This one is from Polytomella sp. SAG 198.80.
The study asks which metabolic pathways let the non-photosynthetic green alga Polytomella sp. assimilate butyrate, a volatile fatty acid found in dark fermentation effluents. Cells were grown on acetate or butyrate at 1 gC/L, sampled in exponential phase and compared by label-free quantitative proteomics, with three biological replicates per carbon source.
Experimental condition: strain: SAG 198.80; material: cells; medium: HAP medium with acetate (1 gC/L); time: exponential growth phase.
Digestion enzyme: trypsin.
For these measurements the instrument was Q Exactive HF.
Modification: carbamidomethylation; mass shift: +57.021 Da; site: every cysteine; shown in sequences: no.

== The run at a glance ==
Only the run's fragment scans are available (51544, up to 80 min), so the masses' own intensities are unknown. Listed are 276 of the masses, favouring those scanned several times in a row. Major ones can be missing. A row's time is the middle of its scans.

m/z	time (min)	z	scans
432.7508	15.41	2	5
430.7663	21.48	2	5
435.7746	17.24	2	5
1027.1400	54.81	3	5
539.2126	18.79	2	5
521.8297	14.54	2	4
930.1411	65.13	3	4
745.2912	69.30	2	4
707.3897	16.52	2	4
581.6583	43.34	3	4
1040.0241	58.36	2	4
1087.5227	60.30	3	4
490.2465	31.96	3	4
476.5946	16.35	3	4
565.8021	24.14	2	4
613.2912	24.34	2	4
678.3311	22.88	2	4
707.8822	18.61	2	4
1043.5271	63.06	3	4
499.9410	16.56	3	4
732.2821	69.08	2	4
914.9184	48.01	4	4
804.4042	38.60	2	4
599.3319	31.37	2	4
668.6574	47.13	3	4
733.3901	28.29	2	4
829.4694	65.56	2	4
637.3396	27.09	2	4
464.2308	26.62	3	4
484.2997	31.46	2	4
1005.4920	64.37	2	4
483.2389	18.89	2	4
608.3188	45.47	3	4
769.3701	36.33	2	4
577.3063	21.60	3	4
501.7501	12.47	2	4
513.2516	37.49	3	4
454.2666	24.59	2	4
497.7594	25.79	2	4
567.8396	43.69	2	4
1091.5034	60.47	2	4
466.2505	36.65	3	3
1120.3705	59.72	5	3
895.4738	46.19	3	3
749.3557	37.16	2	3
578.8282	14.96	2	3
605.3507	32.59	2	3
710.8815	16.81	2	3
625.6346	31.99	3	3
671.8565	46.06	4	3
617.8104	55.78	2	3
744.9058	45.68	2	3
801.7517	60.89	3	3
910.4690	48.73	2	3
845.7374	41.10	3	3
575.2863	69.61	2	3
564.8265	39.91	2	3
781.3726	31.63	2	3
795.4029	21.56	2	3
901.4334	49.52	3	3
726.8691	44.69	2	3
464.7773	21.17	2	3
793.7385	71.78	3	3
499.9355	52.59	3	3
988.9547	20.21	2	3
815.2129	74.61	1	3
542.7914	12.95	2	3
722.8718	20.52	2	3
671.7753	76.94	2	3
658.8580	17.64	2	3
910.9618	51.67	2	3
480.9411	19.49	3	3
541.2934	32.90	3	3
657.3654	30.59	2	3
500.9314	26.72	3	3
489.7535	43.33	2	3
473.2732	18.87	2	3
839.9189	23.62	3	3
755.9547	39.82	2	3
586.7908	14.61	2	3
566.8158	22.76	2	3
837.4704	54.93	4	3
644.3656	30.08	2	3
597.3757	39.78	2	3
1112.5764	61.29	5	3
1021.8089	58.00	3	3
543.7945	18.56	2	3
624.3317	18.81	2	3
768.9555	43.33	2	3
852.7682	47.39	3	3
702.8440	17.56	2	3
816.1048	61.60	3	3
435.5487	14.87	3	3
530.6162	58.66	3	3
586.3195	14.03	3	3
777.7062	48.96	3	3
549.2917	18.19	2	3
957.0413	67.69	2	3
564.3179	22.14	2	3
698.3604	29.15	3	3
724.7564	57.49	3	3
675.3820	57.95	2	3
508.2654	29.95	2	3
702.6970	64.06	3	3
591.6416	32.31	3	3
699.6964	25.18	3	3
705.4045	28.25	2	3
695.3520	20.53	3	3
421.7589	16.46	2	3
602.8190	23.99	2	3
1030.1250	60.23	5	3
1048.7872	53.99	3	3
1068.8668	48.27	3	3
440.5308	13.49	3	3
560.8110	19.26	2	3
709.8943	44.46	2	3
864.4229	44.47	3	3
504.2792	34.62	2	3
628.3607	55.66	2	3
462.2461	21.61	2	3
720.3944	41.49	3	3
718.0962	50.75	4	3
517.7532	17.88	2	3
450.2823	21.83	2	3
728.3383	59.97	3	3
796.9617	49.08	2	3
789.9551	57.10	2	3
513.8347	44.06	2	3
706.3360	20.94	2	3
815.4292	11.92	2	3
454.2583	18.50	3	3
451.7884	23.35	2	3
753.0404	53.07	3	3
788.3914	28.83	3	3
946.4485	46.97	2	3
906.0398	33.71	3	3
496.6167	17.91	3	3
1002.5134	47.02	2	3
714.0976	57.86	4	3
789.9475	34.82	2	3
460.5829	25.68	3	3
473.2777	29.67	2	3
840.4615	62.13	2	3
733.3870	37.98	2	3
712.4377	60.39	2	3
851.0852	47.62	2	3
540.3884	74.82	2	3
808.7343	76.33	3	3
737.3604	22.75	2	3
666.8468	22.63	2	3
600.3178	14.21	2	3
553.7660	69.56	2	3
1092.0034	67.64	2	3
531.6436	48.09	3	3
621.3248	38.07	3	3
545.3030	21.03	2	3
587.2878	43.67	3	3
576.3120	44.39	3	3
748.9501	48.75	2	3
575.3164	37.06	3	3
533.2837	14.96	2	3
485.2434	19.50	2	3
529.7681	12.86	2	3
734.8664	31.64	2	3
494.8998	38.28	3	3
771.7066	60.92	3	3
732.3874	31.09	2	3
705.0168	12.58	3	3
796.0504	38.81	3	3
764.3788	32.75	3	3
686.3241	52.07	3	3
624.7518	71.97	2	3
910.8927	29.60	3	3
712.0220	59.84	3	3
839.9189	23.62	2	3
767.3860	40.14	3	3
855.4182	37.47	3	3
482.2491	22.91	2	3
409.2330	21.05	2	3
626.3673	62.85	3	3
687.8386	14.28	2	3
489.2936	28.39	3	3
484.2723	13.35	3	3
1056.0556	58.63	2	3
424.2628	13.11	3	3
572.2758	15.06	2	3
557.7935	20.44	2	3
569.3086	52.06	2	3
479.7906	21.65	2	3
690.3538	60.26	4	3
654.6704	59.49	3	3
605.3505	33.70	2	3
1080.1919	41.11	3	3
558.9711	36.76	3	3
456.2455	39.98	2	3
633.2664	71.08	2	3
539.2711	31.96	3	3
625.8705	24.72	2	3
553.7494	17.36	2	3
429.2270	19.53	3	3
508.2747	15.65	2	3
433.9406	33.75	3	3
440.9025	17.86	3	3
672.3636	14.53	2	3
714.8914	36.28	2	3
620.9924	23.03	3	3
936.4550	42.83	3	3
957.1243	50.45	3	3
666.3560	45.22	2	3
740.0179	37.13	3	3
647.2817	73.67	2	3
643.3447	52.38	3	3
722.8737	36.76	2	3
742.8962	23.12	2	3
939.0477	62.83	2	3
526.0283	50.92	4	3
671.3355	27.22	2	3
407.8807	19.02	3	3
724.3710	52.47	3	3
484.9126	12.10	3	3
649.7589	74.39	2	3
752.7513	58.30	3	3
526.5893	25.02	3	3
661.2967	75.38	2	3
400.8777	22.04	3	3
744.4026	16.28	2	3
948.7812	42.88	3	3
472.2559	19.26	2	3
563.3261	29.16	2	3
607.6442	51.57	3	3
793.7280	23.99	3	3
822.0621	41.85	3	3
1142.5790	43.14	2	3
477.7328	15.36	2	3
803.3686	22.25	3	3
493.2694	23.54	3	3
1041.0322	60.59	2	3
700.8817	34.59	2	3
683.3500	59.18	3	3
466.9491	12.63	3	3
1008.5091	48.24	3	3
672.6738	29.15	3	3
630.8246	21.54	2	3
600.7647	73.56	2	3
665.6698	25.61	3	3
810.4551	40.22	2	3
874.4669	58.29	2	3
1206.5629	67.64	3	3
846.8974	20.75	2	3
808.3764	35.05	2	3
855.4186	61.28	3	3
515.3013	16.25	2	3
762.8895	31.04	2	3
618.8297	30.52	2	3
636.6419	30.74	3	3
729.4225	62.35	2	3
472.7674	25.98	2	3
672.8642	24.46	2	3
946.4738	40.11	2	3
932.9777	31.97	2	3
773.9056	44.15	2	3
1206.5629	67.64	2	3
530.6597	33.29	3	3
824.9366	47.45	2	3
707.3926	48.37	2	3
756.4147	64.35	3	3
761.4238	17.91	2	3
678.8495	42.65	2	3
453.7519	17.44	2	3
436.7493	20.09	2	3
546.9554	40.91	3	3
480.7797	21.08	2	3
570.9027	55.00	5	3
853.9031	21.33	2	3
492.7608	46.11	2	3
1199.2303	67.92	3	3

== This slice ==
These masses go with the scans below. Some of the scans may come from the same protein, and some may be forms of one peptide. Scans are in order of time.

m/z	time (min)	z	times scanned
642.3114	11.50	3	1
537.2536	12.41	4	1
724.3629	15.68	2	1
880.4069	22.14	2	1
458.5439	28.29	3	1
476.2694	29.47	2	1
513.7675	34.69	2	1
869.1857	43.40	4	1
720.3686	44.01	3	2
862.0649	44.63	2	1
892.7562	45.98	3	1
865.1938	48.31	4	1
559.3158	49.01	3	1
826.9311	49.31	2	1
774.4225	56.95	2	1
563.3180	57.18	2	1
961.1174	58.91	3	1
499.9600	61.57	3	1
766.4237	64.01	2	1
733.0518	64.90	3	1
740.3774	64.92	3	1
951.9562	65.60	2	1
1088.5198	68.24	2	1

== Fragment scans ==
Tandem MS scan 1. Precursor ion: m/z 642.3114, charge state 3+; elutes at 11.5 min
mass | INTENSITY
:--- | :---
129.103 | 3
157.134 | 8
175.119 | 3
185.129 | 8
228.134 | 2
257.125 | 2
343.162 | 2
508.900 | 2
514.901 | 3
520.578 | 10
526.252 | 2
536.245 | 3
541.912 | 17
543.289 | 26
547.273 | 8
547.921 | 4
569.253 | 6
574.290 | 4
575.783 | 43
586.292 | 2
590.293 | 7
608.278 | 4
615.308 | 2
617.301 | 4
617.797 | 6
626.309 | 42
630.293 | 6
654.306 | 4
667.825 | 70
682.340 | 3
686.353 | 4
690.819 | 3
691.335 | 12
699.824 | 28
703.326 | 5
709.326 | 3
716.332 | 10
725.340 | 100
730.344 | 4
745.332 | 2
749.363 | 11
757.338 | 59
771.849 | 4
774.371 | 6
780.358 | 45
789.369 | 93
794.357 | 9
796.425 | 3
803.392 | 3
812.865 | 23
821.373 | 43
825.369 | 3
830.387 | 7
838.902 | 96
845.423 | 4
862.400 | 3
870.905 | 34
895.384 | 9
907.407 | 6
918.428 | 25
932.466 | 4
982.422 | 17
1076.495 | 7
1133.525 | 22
Possible sequences: {"AIVQDM(ox)TGGSSYRPPSSR": "99%"}
Protein: RRM domain-containing protein (PPAR00522_LOCUS14983, A0A7S0V9I8, Polytomella parva)
Fragment annotation:
y14-CH4SO^2+	725.340
y16-CH4SO^2+	838.902
y15-CH4SO^2+	789.369
y13-CH4SO^2+	667.825
y14^2+	757.338
b15-NH3^2+	780.358
y11^2+	575.783
y15^2+	821.373
y12^2+	626.309
y16^2+	870.905
y13^2+	699.824
y5	543.289
y11-NH3	1133.525
a2	157.134
y10^2+	547.273
b2	185.129
y12-NH3^2+	617.797
y8-NH3	932.466
y7-NH3	845.423
y12-H2O^2+	617.301
y1	175.119
y13-H2O^2+	690.819
internal-VQ	228.134
internal-VQD	343.162

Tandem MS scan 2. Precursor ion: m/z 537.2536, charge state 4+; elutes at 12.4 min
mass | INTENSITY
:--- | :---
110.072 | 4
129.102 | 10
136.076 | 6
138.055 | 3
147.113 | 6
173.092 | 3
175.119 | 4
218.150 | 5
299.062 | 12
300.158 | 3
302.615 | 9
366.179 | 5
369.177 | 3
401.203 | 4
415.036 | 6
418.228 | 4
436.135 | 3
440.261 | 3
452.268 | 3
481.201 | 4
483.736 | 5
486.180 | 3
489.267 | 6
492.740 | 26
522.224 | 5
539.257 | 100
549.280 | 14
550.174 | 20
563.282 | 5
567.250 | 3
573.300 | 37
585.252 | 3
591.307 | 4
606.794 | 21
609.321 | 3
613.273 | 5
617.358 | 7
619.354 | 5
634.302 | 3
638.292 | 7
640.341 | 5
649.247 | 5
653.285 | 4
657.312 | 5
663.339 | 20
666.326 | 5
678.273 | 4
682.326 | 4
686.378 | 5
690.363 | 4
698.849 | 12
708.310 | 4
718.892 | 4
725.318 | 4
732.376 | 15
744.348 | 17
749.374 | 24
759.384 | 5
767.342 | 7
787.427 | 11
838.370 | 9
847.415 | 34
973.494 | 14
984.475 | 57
Possible sequences: {"AM(ox)GCNVTAIDIHDDKAAEAK": "99%"}
Protein: Alcohol dehydrogenase-like C-terminal domain-containing protein (PPAR00522_LOCUS15429, A0A7S0V6N0, Polytomella parva)
Fragment annotation:
y9	984.475
y8	847.415
y9^2+	492.740
y14^2+	749.374
y11^2+	606.794
b5	550.174
y12^2+	663.339
y10^2+	549.280
y13^2+	698.849
y1-H2O	129.102
y6	617.358
y1	147.113
y5	489.267
y9-H2O^2+	483.736
y2	218.150
internal-DIH	366.179
b6	649.247
H immonium	110.072
y4-NH3	401.203
internal-DIHD	481.201
y4	418.228
internal-AID	300.158
b4	436.135
internal-TA	173.092

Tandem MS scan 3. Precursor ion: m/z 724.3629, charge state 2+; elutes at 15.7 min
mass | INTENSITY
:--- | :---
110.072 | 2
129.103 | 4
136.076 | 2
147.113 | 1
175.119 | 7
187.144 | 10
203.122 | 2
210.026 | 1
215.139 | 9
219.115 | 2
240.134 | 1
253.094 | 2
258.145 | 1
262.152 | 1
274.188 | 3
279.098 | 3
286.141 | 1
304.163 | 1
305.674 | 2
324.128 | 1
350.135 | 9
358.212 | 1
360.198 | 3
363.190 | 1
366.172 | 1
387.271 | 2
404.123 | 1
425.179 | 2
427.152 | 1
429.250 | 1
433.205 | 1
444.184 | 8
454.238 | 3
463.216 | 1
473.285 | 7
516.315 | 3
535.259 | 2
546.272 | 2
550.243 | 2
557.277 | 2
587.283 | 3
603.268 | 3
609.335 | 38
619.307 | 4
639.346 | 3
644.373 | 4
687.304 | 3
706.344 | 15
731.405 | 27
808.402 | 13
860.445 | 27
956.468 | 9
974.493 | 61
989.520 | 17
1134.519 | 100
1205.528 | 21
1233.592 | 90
Possible sequences: {"TIVCNESQEIVR": "99%"}
Protein: GST C-terminal domain-containing protein (PPAR00522_LOCUS15399, A0A7S0VA80, Polytomella parva)
Fragment annotation:
y9	1134.519
y10	1233.592
y8	974.493
y6	731.405
y7	860.445
a2	187.144
b2	215.139
y1	175.119
y5	644.373
y4	516.315
y2	274.188
y3	387.271
internal-CNE	404.123

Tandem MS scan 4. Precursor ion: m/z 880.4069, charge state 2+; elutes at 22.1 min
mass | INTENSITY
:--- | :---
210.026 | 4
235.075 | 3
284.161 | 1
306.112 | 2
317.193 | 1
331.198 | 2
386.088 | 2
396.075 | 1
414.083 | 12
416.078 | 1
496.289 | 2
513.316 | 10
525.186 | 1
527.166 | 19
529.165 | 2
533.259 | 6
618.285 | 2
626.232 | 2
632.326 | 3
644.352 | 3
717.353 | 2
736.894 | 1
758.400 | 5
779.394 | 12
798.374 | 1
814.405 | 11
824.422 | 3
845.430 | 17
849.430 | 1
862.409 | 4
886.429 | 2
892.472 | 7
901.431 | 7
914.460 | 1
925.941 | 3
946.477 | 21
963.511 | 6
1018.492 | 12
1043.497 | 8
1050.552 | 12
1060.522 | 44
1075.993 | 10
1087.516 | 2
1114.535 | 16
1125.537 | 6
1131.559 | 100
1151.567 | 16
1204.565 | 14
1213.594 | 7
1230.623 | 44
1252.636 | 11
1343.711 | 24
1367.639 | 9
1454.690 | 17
Possible sequences: {"M(ox)SASDTTSAIFVSDSPK": "99%"}
Protein: Tryptophan--tRNA ligase, cytoplasmic (PPAR00522_LOCUS8637, A0A7S0YEQ1, Polytomella parva)
Fragment annotation:
y9-NH3	946.477
y14	1454.690
y10	1050.552
y7	779.394
y12	1252.636
y8	892.472
y5	533.259
y9	963.511
y6	632.326
b2	235.075
y3	331.198
b3	306.112
y16-NH3^2+	798.374

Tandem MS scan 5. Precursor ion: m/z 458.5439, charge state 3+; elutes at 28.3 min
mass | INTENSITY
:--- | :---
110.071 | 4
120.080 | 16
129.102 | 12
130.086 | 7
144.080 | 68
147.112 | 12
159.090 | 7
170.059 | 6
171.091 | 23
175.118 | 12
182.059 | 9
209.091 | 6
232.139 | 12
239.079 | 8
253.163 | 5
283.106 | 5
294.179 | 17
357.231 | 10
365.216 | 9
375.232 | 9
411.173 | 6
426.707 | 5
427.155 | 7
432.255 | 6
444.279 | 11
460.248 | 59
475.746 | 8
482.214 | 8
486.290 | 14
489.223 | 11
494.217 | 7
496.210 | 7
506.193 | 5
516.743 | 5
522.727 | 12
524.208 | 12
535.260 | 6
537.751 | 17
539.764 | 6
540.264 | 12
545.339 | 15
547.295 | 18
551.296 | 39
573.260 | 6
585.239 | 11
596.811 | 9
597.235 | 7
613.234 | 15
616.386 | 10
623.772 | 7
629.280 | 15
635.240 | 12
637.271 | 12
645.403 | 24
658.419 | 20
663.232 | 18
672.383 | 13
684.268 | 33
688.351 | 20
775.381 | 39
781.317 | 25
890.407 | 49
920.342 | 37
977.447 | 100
Possible sequences: no reliable match

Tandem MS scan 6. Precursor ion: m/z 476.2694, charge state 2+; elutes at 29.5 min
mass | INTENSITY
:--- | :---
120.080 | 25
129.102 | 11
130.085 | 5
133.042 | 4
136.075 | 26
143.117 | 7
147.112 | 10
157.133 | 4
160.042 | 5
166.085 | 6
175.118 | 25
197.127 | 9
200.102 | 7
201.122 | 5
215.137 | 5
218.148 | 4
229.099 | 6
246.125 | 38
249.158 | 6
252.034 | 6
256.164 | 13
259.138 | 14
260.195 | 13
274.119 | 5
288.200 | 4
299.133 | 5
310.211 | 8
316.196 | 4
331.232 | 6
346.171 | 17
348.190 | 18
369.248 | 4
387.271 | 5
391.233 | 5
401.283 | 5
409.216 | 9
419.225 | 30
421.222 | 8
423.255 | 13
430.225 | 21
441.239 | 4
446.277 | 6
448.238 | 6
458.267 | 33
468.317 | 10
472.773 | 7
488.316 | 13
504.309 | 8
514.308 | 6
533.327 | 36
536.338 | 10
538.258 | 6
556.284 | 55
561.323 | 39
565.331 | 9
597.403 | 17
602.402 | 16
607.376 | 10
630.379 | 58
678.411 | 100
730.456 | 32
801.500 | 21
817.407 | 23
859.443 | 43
Possible sequences: {"CLAALYLK": "99%"}
Protein: GST C-terminal domain-containing protein (PPAR00522_LOCUS15399, A0A7S0VA80, Polytomella parva)
Fragment annotation:
y6	678.411
a2	246.125
internal-AALY	419.225
Y immonium	136.075
internal-ALY	348.190
y2	260.195
internal-LAA	256.164
y3	423.255
y1-H2O	129.102
y5	607.376
y1	147.112
y4	536.338
b2	274.119
y1-NH3	130.085
a1	133.042
internal-LAAL	369.248

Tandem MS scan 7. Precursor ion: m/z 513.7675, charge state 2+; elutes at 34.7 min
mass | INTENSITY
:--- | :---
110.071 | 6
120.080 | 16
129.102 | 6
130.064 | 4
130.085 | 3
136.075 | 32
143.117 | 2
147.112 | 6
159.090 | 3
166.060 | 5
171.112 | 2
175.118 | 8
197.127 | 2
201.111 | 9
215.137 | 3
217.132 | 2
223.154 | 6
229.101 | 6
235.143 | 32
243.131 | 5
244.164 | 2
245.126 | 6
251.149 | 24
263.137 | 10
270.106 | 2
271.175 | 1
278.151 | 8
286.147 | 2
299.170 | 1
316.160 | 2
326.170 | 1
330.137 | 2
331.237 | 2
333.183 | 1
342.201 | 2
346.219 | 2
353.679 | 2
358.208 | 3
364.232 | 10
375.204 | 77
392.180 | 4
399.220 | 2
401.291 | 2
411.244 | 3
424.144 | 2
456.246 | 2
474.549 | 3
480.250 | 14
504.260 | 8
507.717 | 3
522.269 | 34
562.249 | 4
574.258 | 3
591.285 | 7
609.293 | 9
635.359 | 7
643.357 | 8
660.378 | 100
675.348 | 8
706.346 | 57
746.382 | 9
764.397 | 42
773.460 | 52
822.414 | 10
Possible sequences: {"YVEIFPMK": "99%"}
Protein: RRM domain-containing protein (PPAR00522_LOCUS14983, A0A7S0V9I8, Polytomella parva)
Fragment annotation:
y3	375.204
y6	764.397
y4	522.269
Y immonium	136.075
a2	235.143
F immonium	120.080
b2	263.137
y6-H2O	746.382
y4-H2O	504.260
y2	278.151
y5	635.359
internal-PM	229.101
y1	147.112
y1-H2O	129.102
b2-H2O	245.126
internal-EI	243.131
b3	392.180
internal-IFP	358.208
y1-NH3	130.085
internal-EI-CO	215.137
internal-VEI	342.201

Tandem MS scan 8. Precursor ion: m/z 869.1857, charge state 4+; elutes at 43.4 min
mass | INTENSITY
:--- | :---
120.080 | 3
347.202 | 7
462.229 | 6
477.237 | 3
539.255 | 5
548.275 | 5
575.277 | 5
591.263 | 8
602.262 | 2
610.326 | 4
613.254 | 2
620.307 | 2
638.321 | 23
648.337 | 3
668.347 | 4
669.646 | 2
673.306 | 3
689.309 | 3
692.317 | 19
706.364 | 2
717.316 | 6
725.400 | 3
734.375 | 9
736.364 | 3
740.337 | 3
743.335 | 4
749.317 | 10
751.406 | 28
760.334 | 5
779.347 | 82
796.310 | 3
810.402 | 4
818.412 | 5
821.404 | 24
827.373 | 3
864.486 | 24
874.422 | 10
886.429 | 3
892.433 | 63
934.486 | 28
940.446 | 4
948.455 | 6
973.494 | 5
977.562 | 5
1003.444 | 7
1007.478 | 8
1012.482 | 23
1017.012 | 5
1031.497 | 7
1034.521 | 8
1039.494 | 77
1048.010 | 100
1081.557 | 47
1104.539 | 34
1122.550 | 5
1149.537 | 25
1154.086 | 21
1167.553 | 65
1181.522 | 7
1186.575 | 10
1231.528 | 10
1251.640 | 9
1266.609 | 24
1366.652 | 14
Possible sequences: {"LSHSNVIILDNESGRPSGM(ox)ALVQFLSTEDATR": "99%"}
Protein: RRM domain-containing protein (PPAR00522_LOCUS14983, A0A7S0V9I8, Polytomella parva)
Fragment annotation:
b20^2+	1048.010
y7	779.347
y9	1039.494
y10	1167.553
y8	892.433
b21^2+	1104.539
b7	751.406
y10-H2O	1149.537
b8	864.486
y11	1266.609
b19^2+	1012.482
b6	638.321
b22^2+	1154.086
y6	692.317
y8-H2O	874.422
b7-NH3	734.375
y5	591.263
y3	347.202
y4	462.229
y10-H2O^2+	575.277
b15^2+	818.412
b5	539.255
b9	977.562
b12^2+	668.347
a6	610.326
F immonium	120.080
b6-H2O	620.307

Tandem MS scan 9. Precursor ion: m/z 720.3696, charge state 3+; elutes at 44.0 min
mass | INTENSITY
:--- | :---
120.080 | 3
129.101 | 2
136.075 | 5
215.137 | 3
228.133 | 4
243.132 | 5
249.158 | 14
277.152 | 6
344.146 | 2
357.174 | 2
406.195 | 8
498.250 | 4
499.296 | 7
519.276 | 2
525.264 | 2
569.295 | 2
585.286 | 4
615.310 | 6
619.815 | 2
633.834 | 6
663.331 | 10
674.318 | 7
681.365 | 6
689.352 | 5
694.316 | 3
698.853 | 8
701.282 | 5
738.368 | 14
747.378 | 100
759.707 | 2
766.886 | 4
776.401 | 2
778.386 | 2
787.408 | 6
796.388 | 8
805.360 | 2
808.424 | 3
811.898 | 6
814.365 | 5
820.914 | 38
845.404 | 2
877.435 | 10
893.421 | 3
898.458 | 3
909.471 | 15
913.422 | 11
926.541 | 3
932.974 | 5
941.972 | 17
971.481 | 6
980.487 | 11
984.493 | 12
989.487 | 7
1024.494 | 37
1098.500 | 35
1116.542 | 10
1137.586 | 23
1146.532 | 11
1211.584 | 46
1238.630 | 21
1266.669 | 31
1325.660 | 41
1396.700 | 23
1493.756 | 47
Possible sequences: {"YIELFPASTIDIDRYQSK": "99%"}
Protein: RRM domain-containing protein (PPAR00522_LOCUS14983, A0A7S0V9I8, Polytomella parva)
Fragment annotation:
y13^2+	747.378
y13	1493.756
y11	1325.660
y14^2+	820.914
y8	1024.494
y12	1396.700
y9	1137.586
y10	1238.630
y16^2+	941.972
y7	909.471
a2	249.158
y13-H2O^2+	738.368
y11^2+	663.331
b3	406.195
y12^2+	698.853
y6	796.388
b2	277.152
y5	681.365
y14-H2O^2+	811.898
y16-H2O^2+	932.974
Y immonium	136.075
internal-IE	243.132
internal-PASTID	585.286
F immonium	120.080
internal-TI	215.137
y10^2+	619.815
y6-H2O	778.386
y1-H2O	129.101
y9^2+	569.295
internal-DID	344.146
internal-PAST	357.174
b4	519.276
y4	525.264

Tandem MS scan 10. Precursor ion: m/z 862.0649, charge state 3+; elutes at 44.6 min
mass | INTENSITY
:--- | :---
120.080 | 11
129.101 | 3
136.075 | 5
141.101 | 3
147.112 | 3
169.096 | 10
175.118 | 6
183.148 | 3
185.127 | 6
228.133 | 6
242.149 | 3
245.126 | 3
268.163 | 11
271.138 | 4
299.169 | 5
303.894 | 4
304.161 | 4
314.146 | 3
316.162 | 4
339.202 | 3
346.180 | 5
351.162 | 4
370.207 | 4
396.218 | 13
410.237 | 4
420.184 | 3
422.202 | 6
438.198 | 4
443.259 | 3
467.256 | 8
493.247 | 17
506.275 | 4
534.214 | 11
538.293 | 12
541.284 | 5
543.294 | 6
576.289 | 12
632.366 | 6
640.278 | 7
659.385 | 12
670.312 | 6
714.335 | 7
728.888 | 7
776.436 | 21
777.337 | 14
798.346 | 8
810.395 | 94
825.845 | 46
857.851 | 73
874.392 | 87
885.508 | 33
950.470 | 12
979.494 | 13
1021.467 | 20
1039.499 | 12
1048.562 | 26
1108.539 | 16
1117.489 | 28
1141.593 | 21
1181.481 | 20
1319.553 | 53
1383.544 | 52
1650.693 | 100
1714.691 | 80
Possible sequences: {"IAFPAVQAAPSFSDCFPHM(ox)FGNR with an M+1 precursor": "90%", "IAFPAVQ(deam)AAPSFSDCFPHM(ox)FGNR": "10%"}
Protein: Tryptophan--tRNA ligase, cytoplasmic (PPAR00522_LOCUS8637, A0A7S0YEQ1, Polytomella parva)
Fragment annotation (first sequence):
y14-CH4SO	1650.693
y7-CH4SO	810.395
y7	874.392
y14	1714.691
y14^2+	857.851
y11-CH4SO	1319.553
y11	1383.544
y20-H2O^2+	1117.489
y8	1021.467
y9	1181.481
y4	493.247
y6	777.337
internal-PAVQ	396.218
internal-PAVQAA	538.293
internal-PAV	268.163
internal-PSFSD	534.214
F immonium	120.080
internal-PAVQA	467.256
y5	640.278
y1	175.118
b2	185.127
internal-AVQ	299.169
y3	346.180
internal-AVQA	370.207
internal-QAA	271.138
internal-AFP	316.162

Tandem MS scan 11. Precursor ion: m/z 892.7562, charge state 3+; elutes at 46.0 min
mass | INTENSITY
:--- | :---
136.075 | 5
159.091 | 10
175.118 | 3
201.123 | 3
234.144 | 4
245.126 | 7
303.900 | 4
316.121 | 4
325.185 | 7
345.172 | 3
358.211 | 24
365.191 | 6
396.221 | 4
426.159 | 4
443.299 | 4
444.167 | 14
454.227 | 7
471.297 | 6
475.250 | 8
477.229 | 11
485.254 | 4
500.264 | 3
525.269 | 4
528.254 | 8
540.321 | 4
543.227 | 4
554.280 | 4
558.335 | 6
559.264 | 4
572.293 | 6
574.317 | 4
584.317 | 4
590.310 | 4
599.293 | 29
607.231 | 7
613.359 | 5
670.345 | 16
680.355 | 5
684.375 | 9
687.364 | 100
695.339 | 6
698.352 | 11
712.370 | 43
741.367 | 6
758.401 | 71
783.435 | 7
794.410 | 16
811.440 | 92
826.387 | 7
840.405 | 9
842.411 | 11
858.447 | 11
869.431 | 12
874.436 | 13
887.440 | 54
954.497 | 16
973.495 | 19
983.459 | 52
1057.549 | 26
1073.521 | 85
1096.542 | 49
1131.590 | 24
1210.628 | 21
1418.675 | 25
Possible sequences: {"LNHYAIVPSGSDYWWEAPLNESK": "99%"}
Protein: GST C-terminal domain-containing protein (PPAR00522_LOCUS15399, A0A7S0VA80, Polytomella parva)
Fragment annotation:
y6	687.364
b7	811.440
y9	1073.521
y7	758.401
y8	887.440
b6	712.370
b5	599.293
y6-NH3	670.345
b7-NH3	794.410
internal-PSGSD	444.167
y8-H2O	869.431
y4	477.229
W immonium	159.091
a6	684.375
b4	528.254
internal-PLNE	454.227
internal-PSGSDY	607.231
internal-PLN	325.185
y5-H2O	572.293
b3	365.191
y7-NH3	741.367
b6-NH3	695.339
Y immonium	136.075
internal-APLN	396.221
y2	234.144
y5	590.310
y3-H2O	345.172

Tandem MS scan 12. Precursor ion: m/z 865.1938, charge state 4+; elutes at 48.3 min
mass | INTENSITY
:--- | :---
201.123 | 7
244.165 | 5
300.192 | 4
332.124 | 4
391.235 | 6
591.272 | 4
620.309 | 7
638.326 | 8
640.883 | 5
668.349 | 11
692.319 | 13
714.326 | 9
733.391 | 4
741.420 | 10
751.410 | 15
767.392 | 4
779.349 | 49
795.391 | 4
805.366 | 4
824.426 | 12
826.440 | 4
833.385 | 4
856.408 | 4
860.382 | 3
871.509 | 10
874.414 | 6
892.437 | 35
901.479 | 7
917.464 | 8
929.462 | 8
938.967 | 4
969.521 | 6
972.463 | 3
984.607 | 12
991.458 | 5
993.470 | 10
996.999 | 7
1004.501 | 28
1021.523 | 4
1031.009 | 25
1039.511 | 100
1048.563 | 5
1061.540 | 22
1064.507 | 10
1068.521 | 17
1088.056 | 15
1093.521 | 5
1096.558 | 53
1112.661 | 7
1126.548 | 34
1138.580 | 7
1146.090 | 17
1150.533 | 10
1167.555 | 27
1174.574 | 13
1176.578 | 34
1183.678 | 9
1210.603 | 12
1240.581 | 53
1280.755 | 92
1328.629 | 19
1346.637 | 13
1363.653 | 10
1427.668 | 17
Compared with scan 8, this peptide measures about 15.97 Da lighter. The peaks in common include scan 8's b7, b12^2+, y5, y6, y7, y8, y9 and y10. Moved by the same mass, divided by the ion's charge: scan 8's b19^2+ to 1004.501, b21^2+ to 1096.558, b22^2+ to 1146.090.
Possible sequences: {"LSHSNVIILDNESGRPSGMALVQFLSTEDATR": "90%"}
Protein: RRM domain-containing protein (PPAR00522_LOCUS14983, A0A7S0V9I8, Polytomella parva)
Fragment annotation:
y9	1039.511
b21^2+	1096.558
y7	779.349
y8	892.437
y21^2+	1126.548
b19^2+	1004.501
y10	1167.555
b20-H2O^2+	1031.009
b30^3+	1061.540
b22^2+	1146.090
b21-NH3^2+	1088.056
b7	751.410
y6	692.319
y22-H2O^2+	1174.574
b12^2+	668.349
y10-NH3	1150.533
b6	638.326
b2	201.123
b6-H2O	620.309
y8-H2O	874.414
y5	591.272
b7-H2O	733.391
b18^2+	938.967

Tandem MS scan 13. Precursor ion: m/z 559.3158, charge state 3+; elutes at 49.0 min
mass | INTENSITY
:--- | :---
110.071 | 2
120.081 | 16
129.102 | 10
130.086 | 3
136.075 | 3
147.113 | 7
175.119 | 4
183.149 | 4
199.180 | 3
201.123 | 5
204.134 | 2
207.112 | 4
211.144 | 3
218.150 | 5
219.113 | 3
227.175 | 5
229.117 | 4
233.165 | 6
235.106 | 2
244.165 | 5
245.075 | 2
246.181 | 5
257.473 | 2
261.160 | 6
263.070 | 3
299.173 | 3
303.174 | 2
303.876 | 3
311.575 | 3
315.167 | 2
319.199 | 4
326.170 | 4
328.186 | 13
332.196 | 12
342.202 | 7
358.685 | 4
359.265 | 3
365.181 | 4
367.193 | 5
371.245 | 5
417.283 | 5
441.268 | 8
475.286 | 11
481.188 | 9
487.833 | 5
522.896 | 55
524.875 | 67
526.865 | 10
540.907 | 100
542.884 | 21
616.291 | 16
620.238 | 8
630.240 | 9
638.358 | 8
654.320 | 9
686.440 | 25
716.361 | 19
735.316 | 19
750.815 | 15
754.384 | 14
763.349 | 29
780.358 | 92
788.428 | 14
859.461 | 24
Possible sequences: {"KFLEM(ox)DPLDVLLVK": "65%", "another sequence or form": "35%"}
Protein: RRM domain-containing protein (PPAR00522_LOCUS14983, A0A7S0V9I8, Polytomella parva), if the peptide is right
Fragment annotation:
b6	780.358
y6	686.440
b6-CH4SO	716.361
F immonium	120.081
internal-LDV	328.186
y1-H2O	129.102
internal-LDVL	441.268
y1	147.113
b3-H2O	371.245
y2	246.181
internal-DPL	326.170
y3	359.265
y1-NH3	130.086

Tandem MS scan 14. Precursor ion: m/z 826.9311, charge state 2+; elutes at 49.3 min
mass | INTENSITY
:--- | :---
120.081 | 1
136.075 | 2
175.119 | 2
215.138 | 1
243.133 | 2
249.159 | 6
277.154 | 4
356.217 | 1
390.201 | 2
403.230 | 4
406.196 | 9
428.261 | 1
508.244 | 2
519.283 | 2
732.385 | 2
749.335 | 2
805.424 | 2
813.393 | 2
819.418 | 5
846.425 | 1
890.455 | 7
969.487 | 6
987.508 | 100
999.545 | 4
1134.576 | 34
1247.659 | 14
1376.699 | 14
Relative to scan 9, this peptide measures about 506.24 Da lighter. Recurring here: that scan's b2, b3 and b4. Moved by the same mass: that scan's y7 to 403.230 (y3 here), y10 to 732.385 (y6 here), y11 to 819.418 (y7 here), y12 to 890.455 (y8 here), y13 to 987.508 (y9 here).
Possible sequences: {"YIELFPASTIDIDR": "99%"}
Protein: RRM domain-containing protein (PPAR00522_LOCUS14983, A0A7S0V9I8, Polytomella parva)
Fragment annotation:
y9	987.508
y10	1134.576
y11	1247.659
y12	1376.699
b3	406.196
y8	890.455
a2	249.159
y7	819.418
b2	277.154
y3	403.230
b4	519.283
internal-IE	243.133
Y immonium	136.075
y6	732.385
y1	175.119
internal-ELF	390.201
internal-TI	215.138
F immonium	120.081
internal-IEL	356.217

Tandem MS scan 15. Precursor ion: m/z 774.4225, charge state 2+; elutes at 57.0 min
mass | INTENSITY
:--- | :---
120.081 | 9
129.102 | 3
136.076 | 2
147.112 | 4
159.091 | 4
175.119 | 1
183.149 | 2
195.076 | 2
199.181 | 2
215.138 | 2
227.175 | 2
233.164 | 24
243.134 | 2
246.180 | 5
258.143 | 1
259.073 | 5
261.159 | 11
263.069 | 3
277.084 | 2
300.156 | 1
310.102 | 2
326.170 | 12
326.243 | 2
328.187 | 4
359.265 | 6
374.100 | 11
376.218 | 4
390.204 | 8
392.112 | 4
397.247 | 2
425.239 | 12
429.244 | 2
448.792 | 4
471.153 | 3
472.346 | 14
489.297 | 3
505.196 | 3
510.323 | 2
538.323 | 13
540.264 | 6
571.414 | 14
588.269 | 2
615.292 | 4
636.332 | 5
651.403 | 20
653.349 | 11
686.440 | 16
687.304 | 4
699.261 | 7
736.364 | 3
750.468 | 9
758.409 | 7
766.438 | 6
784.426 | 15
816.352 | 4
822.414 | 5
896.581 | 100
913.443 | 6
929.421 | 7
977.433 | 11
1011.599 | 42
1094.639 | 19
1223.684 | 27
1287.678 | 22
Possible sequences: {"FLEM(ox)DPLDVLLVK": "99%"}
Protein: RRM domain-containing protein (PPAR00522_LOCUS14983, A0A7S0V9I8, Polytomella parva)
Fragment annotation:
y8	896.581
y9	1011.599
y11-CH4SO	1223.684
a2	233.164
y11	1287.678
internal-PLDVLL	651.403
y10-CH4SO	1094.639
y6	686.440
y5	571.414
y4	472.346
internal-PLDVL	538.323
internal-PLDV	425.239
internal-DPL	326.170
b8	977.433
b2	261.159
internal-EM(ox)D-H2O	374.100
F immonium	120.081
b3	390.204
y3	359.265
y2	246.180
internal-EM(ox)-H2O	259.073
y1	147.112
internal-LDV	328.187
internal-EM(ox)D	392.112
y8^2+	448.792
internal-LEM(ox)D	505.196
internal-M(ox)D	263.069
y1-H2O	129.102
internal-LL-CO	199.181
internal-EM(ox)	277.084
internal-LE-CO	215.138
internal-VLL	326.243
internal-LL	227.175
internal-LE	243.134

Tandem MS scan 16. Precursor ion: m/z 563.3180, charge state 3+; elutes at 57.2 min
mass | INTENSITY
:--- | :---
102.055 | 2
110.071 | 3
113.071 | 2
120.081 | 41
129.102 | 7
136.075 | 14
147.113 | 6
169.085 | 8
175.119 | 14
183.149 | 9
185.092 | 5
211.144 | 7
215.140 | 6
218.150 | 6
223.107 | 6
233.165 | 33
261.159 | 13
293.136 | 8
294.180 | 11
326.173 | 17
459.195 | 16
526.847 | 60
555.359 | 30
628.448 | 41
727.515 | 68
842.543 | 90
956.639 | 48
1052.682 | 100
Possible sequences: {"FLEMDPLDVLLVKR": "90%"}
Protein: RRM domain-containing protein (PPAR00522_LOCUS14983, A0A7S0V9I8, Polytomella parva)
Fragment annotation:
y9	1052.682
y7	842.543
y6	727.515
y9^2+	526.847
y5	628.448
F immonium	120.081
a2	233.165
internal-DPL	326.173
y1	175.119
b2	261.159
internal-PL-CO	183.149
internal-PL	211.144
E immonium	102.055

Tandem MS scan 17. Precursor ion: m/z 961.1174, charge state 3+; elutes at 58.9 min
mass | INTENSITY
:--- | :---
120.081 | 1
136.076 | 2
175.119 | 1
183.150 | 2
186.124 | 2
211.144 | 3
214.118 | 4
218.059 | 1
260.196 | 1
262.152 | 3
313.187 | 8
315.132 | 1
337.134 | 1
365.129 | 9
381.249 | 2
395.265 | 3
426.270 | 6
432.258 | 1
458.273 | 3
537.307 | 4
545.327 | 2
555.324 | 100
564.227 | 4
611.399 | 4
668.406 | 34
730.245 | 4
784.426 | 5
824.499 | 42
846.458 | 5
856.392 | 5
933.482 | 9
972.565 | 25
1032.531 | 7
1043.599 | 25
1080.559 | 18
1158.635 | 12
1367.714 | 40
Possible sequences: {"CGFATSQEAYDNAVSSLFSSLDRVEK": "60%", "another sequence or form": "40%"}
Protein: GST C-terminal domain-containing protein (PPAR00522_LOCUS15399, A0A7S0VA80, Polytomella parva), if the peptide is right
Fragment annotation:
y12	1367.714
y9	1080.559
y8	933.482
b3	365.129
y7	846.458
Y immonium	136.076
a3	337.134
b2	218.059
F immonium	120.081

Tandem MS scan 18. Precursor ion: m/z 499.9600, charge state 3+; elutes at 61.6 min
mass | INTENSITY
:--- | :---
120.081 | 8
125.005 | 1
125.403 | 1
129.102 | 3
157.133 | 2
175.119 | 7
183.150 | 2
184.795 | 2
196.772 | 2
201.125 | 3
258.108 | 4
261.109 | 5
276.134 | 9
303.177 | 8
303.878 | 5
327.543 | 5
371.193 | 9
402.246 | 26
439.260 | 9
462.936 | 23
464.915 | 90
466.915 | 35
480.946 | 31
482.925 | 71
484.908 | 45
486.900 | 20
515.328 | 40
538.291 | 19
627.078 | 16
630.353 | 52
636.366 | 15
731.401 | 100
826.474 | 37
Possible sequences: {"QELIAVLTDLVQR": "99%"}
Protein: Tryptophan--tRNA ligase, cytoplasmic (PPAR00522_LOCUS8637, A0A7S0YEQ1, Polytomella parva)
Fragment annotation:
y6	731.401
y5	630.353
y4	515.328
y7-H2O	826.474
y3	402.246
b5-NH3	538.291
b6-H2O	636.366
b3	371.193
y2	303.177
y1	175.119
b2	258.108

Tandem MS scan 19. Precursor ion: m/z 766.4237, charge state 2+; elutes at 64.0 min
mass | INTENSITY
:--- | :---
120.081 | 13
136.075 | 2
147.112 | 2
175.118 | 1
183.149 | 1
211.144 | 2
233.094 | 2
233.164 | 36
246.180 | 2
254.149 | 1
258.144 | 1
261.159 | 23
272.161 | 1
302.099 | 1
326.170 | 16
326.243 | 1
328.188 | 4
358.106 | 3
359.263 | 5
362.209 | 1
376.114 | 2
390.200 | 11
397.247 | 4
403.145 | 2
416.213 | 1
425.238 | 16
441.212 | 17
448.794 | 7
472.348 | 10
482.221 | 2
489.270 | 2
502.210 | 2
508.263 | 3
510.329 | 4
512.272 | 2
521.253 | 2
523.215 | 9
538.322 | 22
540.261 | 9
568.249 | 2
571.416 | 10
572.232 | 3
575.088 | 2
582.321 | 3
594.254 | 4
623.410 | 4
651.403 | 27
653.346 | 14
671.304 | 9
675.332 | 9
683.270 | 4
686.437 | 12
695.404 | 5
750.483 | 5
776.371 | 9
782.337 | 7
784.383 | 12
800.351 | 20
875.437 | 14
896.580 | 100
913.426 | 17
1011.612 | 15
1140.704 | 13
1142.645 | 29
Compared with scan 15, the neutral mass is about 16.00 Da lighter. Shared peaks include that scan's y2, y3, y4, y5, y6, y8, y8^2+ and y9.
Possible sequences: {"FLEMDPLDVLLVK": "99%"}
Protein: RRM domain-containing protein (PPAR00522_LOCUS14983, A0A7S0V9I8, Polytomella parva)
Fragment annotation:
y8	896.580
a2	233.164
y10	1142.645
internal-PLDVLL	651.403
b2	261.159
internal-PLDVL	538.322
internal-PLDV	425.238
internal-DPL	326.170
y9	1011.612
F immonium	120.081
y6	686.437
b3	390.200
y4	472.348
y5	571.416
y8^2+	448.794
y3	359.263
internal-LDV	328.188
internal-EMD-H2O	358.106
y1	147.112
y2	246.180
internal-PL	211.144
internal-EMD	376.114
internal-PL-CO	183.149
internal-VLL	326.243
a3	362.209

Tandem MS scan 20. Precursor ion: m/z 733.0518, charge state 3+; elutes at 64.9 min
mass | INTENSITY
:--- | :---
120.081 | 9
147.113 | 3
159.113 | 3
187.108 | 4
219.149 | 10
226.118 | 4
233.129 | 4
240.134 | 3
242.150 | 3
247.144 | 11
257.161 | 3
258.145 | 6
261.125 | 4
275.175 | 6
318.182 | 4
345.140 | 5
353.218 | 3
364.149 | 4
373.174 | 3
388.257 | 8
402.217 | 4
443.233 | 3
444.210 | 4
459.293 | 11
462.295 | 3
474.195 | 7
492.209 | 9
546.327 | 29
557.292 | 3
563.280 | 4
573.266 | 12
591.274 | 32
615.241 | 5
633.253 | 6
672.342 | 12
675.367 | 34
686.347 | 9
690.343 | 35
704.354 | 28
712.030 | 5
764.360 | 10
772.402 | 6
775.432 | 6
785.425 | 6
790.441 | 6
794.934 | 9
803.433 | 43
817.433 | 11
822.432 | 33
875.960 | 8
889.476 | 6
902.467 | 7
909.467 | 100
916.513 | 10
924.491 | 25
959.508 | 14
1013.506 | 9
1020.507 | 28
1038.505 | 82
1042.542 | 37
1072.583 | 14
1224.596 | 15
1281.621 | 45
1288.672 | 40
Possible sequences: {"VSGEAFVLLGSVESFESALQK": "99%"}
Protein: RRM domain-containing protein (PPAR00522_LOCUS14983, A0A7S0V9I8, Polytomella parva)
Fragment annotation:
y8	909.467
y9	1038.505
y12	1281.621
b8	803.433
b13	1288.672
b11-H2O	1042.542
b7	690.343
y6	675.367
y7	822.432
b6	591.274
y5	546.327
y9-H2O	1020.507
y11	1224.596
b7-H2O	672.342
b6-H2O	573.266
y4	459.293
internal-FV	247.144
b9	916.513
internal-FV-CO	219.149
F immonium	120.081
y15-H2O^2+	794.934
y3	388.257
y2	275.175
b8-H2O	785.425
a8	775.432
y2-NH3	258.145
internal-SGEA	345.140
b5	444.210
b3-H2O	226.118
b2	187.108
internal-AFV	318.182
a6	563.280
internal-ESF	364.149
internal-LQ	242.150
b4	373.174
a2	159.113
y2-H2O	257.161
y1	147.113

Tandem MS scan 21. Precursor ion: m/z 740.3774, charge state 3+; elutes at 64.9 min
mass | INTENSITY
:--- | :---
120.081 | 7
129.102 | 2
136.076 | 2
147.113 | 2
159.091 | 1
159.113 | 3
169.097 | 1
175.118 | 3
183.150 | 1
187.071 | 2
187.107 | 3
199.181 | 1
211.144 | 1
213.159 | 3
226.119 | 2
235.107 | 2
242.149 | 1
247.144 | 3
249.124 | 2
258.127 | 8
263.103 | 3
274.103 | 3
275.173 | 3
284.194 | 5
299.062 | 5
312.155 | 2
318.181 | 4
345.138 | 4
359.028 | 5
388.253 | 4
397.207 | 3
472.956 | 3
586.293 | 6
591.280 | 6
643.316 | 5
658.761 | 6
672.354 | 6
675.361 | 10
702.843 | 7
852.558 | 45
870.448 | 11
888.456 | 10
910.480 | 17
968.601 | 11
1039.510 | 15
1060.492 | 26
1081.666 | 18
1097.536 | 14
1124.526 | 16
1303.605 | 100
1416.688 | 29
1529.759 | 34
Relative to scan 20, the neutral mass is about 21.98 Da heavier. Shared peaks include scan 20's b2, b6, y1, y2, y3 and y6. Shifted by that mass: that scan's y9 to 1060.492, y12 to 1303.605.
Possible sequences: {"VSGEAFVLLGSVESFESALQK with a sodium ion in place of a proton (+21.982 Da) (unlocalised)": "90%"}
Protein: RRM domain-containing protein (PPAR00522_LOCUS14983, A0A7S0V9I8, Polytomella parva)
Fragment annotation:
y12	1303.605
y14	1529.759
y13	1416.688
y9	1060.492
y16^2+	888.456
y6	675.361
F immonium	120.081
b6	591.280
y12-H2O^2+	643.316
internal-LLG	284.194
internal-SGEA	345.138
internal-AFV	318.181
y3	388.253
a2	159.113
y2	275.173
internal-FV	247.144
b2	187.107
internal-VL	213.159
internal-SGE	274.103
y1-H2O	129.102
b3-H2O	226.119
internal-SF	235.107
y1	147.113
internal-GE	187.071
internal-LQ	242.149
b2-H2O	169.097

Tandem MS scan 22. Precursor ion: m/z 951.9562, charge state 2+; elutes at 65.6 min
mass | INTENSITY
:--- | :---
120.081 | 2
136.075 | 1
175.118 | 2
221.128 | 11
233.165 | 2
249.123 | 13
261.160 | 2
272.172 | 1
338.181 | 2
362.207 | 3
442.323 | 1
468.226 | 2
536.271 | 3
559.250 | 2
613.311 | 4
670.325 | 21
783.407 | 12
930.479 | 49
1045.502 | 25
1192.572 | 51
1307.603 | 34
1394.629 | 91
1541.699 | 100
Possible sequences: {"TFIFSDFDFLGGAFYR": "99%"}
Protein: Tryptophan--tRNA ligase, cytoplasmic (PPAR00522_LOCUS8637, A0A7S0YEQ1, Polytomella parva)
Fragment annotation:
y13	1541.699
y12	1394.629
y10	1192.572
y8	930.479
y11	1307.603
y9	1045.502
y6	670.325
b2	249.123
y7	783.407
a2	221.128
y5	613.311
b3	362.207
internal-FI-CO	233.165
internal-FI	261.160
F immonium	120.081
y3-NH3	468.226
y1	175.118
y2	338.181
Y immonium	136.075

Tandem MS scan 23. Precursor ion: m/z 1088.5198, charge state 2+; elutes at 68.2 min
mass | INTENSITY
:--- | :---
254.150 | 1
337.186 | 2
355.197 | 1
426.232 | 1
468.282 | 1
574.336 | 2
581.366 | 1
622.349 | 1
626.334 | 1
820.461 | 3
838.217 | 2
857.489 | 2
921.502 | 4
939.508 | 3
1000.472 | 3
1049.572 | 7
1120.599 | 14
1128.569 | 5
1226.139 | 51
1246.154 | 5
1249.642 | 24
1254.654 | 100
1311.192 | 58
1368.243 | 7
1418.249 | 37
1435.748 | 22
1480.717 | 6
Possible sequences: unknown

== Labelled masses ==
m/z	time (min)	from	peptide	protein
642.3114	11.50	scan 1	AIVQDM(ox)TGGSSYRPPSSR	RRM domain-containing protein (A0A7S0V9I8)
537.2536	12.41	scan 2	AM(ox)GCNVTAIDIHDDKAAEAK	Alcohol dehydrogenase-like C-terminal domain-containing protein (A0A7S0V6N0)
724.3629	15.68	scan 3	TIVCNESQEIVR	GST C-terminal domain-containing protein (A0A7S0VA80)
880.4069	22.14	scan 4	M(ox)SASDTTSAIFVSDSPK	Tryptophan--tRNA ligase, cytoplasmic (A0A7S0YEQ1)
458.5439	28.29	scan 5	no label	-
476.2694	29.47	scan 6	CLAALYLK	GST C-terminal domain-containing protein (A0A7S0VA80)
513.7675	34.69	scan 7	YVEIFPMK	RRM domain-containing protein (A0A7S0V9I8)
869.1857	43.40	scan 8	LSHSNVIILDNESGRPSGM(ox)ALVQFLSTEDATR	RRM domain-containing protein (A0A7S0V9I8)
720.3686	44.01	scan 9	YIELFPASTIDIDRYQSK	RRM domain-containing protein (A0A7S0V9I8)
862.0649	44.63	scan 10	IAFPAVQAAPSFSDCFPHM(ox)FGNR with an M+1 precursor	Tryptophan--tRNA ligase, cytoplasmic (A0A7S0YEQ1)
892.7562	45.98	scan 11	LNHYAIVPSGSDYWWEAPLNESK	GST C-terminal domain-containing protein (A0A7S0VA80)
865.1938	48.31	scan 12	LSHSNVIILDNESGRPSGMALVQFLSTEDATR	RRM domain-containing protein (A0A7S0V9I8)
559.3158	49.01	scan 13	KFLEM(ox)DPLDVLLVK (uncertain)	RRM domain-containing protein (A0A7S0V9I8), if the peptide is right
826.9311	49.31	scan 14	YIELFPASTIDIDR	RRM domain-containing protein (A0A7S0V9I8)
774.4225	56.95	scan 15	FLEM(ox)DPLDVLLVK	RRM domain-containing protein (A0A7S0V9I8)
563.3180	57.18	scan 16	FLEMDPLDVLLVKR	RRM domain-containing protein (A0A7S0V9I8)
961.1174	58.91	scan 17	CGFATSQEAYDNAVSSLFSSLDRVEK (uncertain)	GST C-terminal domain-containing protein (A0A7S0VA80), if the peptide is right
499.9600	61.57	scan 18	QELIAVLTDLVQR	Tryptophan--tRNA ligase, cytoplasmic (A0A7S0YEQ1)
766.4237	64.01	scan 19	FLEMDPLDVLLVK	RRM domain-containing protein (A0A7S0V9I8)
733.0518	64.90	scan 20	VSGEAFVLLGSVESFESALQK	RRM domain-containing protein (A0A7S0V9I8)
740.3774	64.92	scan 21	VSGEAFVLLGSVESFESALQK + a sodium ion in place of a proton (+21.982 Da) (site open)	RRM domain-containing protein (A0A7S0V9I8)
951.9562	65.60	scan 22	TFIFSDFDFLGGAFYR	Tryptophan--tRNA ligase, cytoplasmic (A0A7S0YEQ1)
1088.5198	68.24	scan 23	no label	-

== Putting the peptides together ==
- Scans 1, 7, 8, 9, 12, 14, 15, 16, 19, 20 and 21: 8 peptides of RRM domain-containing protein (PPAR00522_LOCUS14983, A0A7S0V9I8, Polytomella parva). These scans cover residues 47-60, 64-84, 93-100, 107-124, 202-233 and 246-263 of its 274 residues. Scan 13 may belong here too.
- Scans 3, 6 and 11: 3 peptides of GST C-terminal domain-containing protein (PPAR00522_LOCUS15399, A0A7S0VA80, Polytomella parva). These scans cover residues 78-85, 176-187 and 338-360 of its 360 residues. Scan 17 may belong here too.
- Scans 4, 10, 18 and 22: 4 peptides of Tryptophan--tRNA ligase, cytoplasmic (PPAR00522_LOCUS8637, A0A7S0YEQ1, Polytomella parva). These scans cover residues 162-177, 206-228, 278-294 and 360-372 of its 398 residues.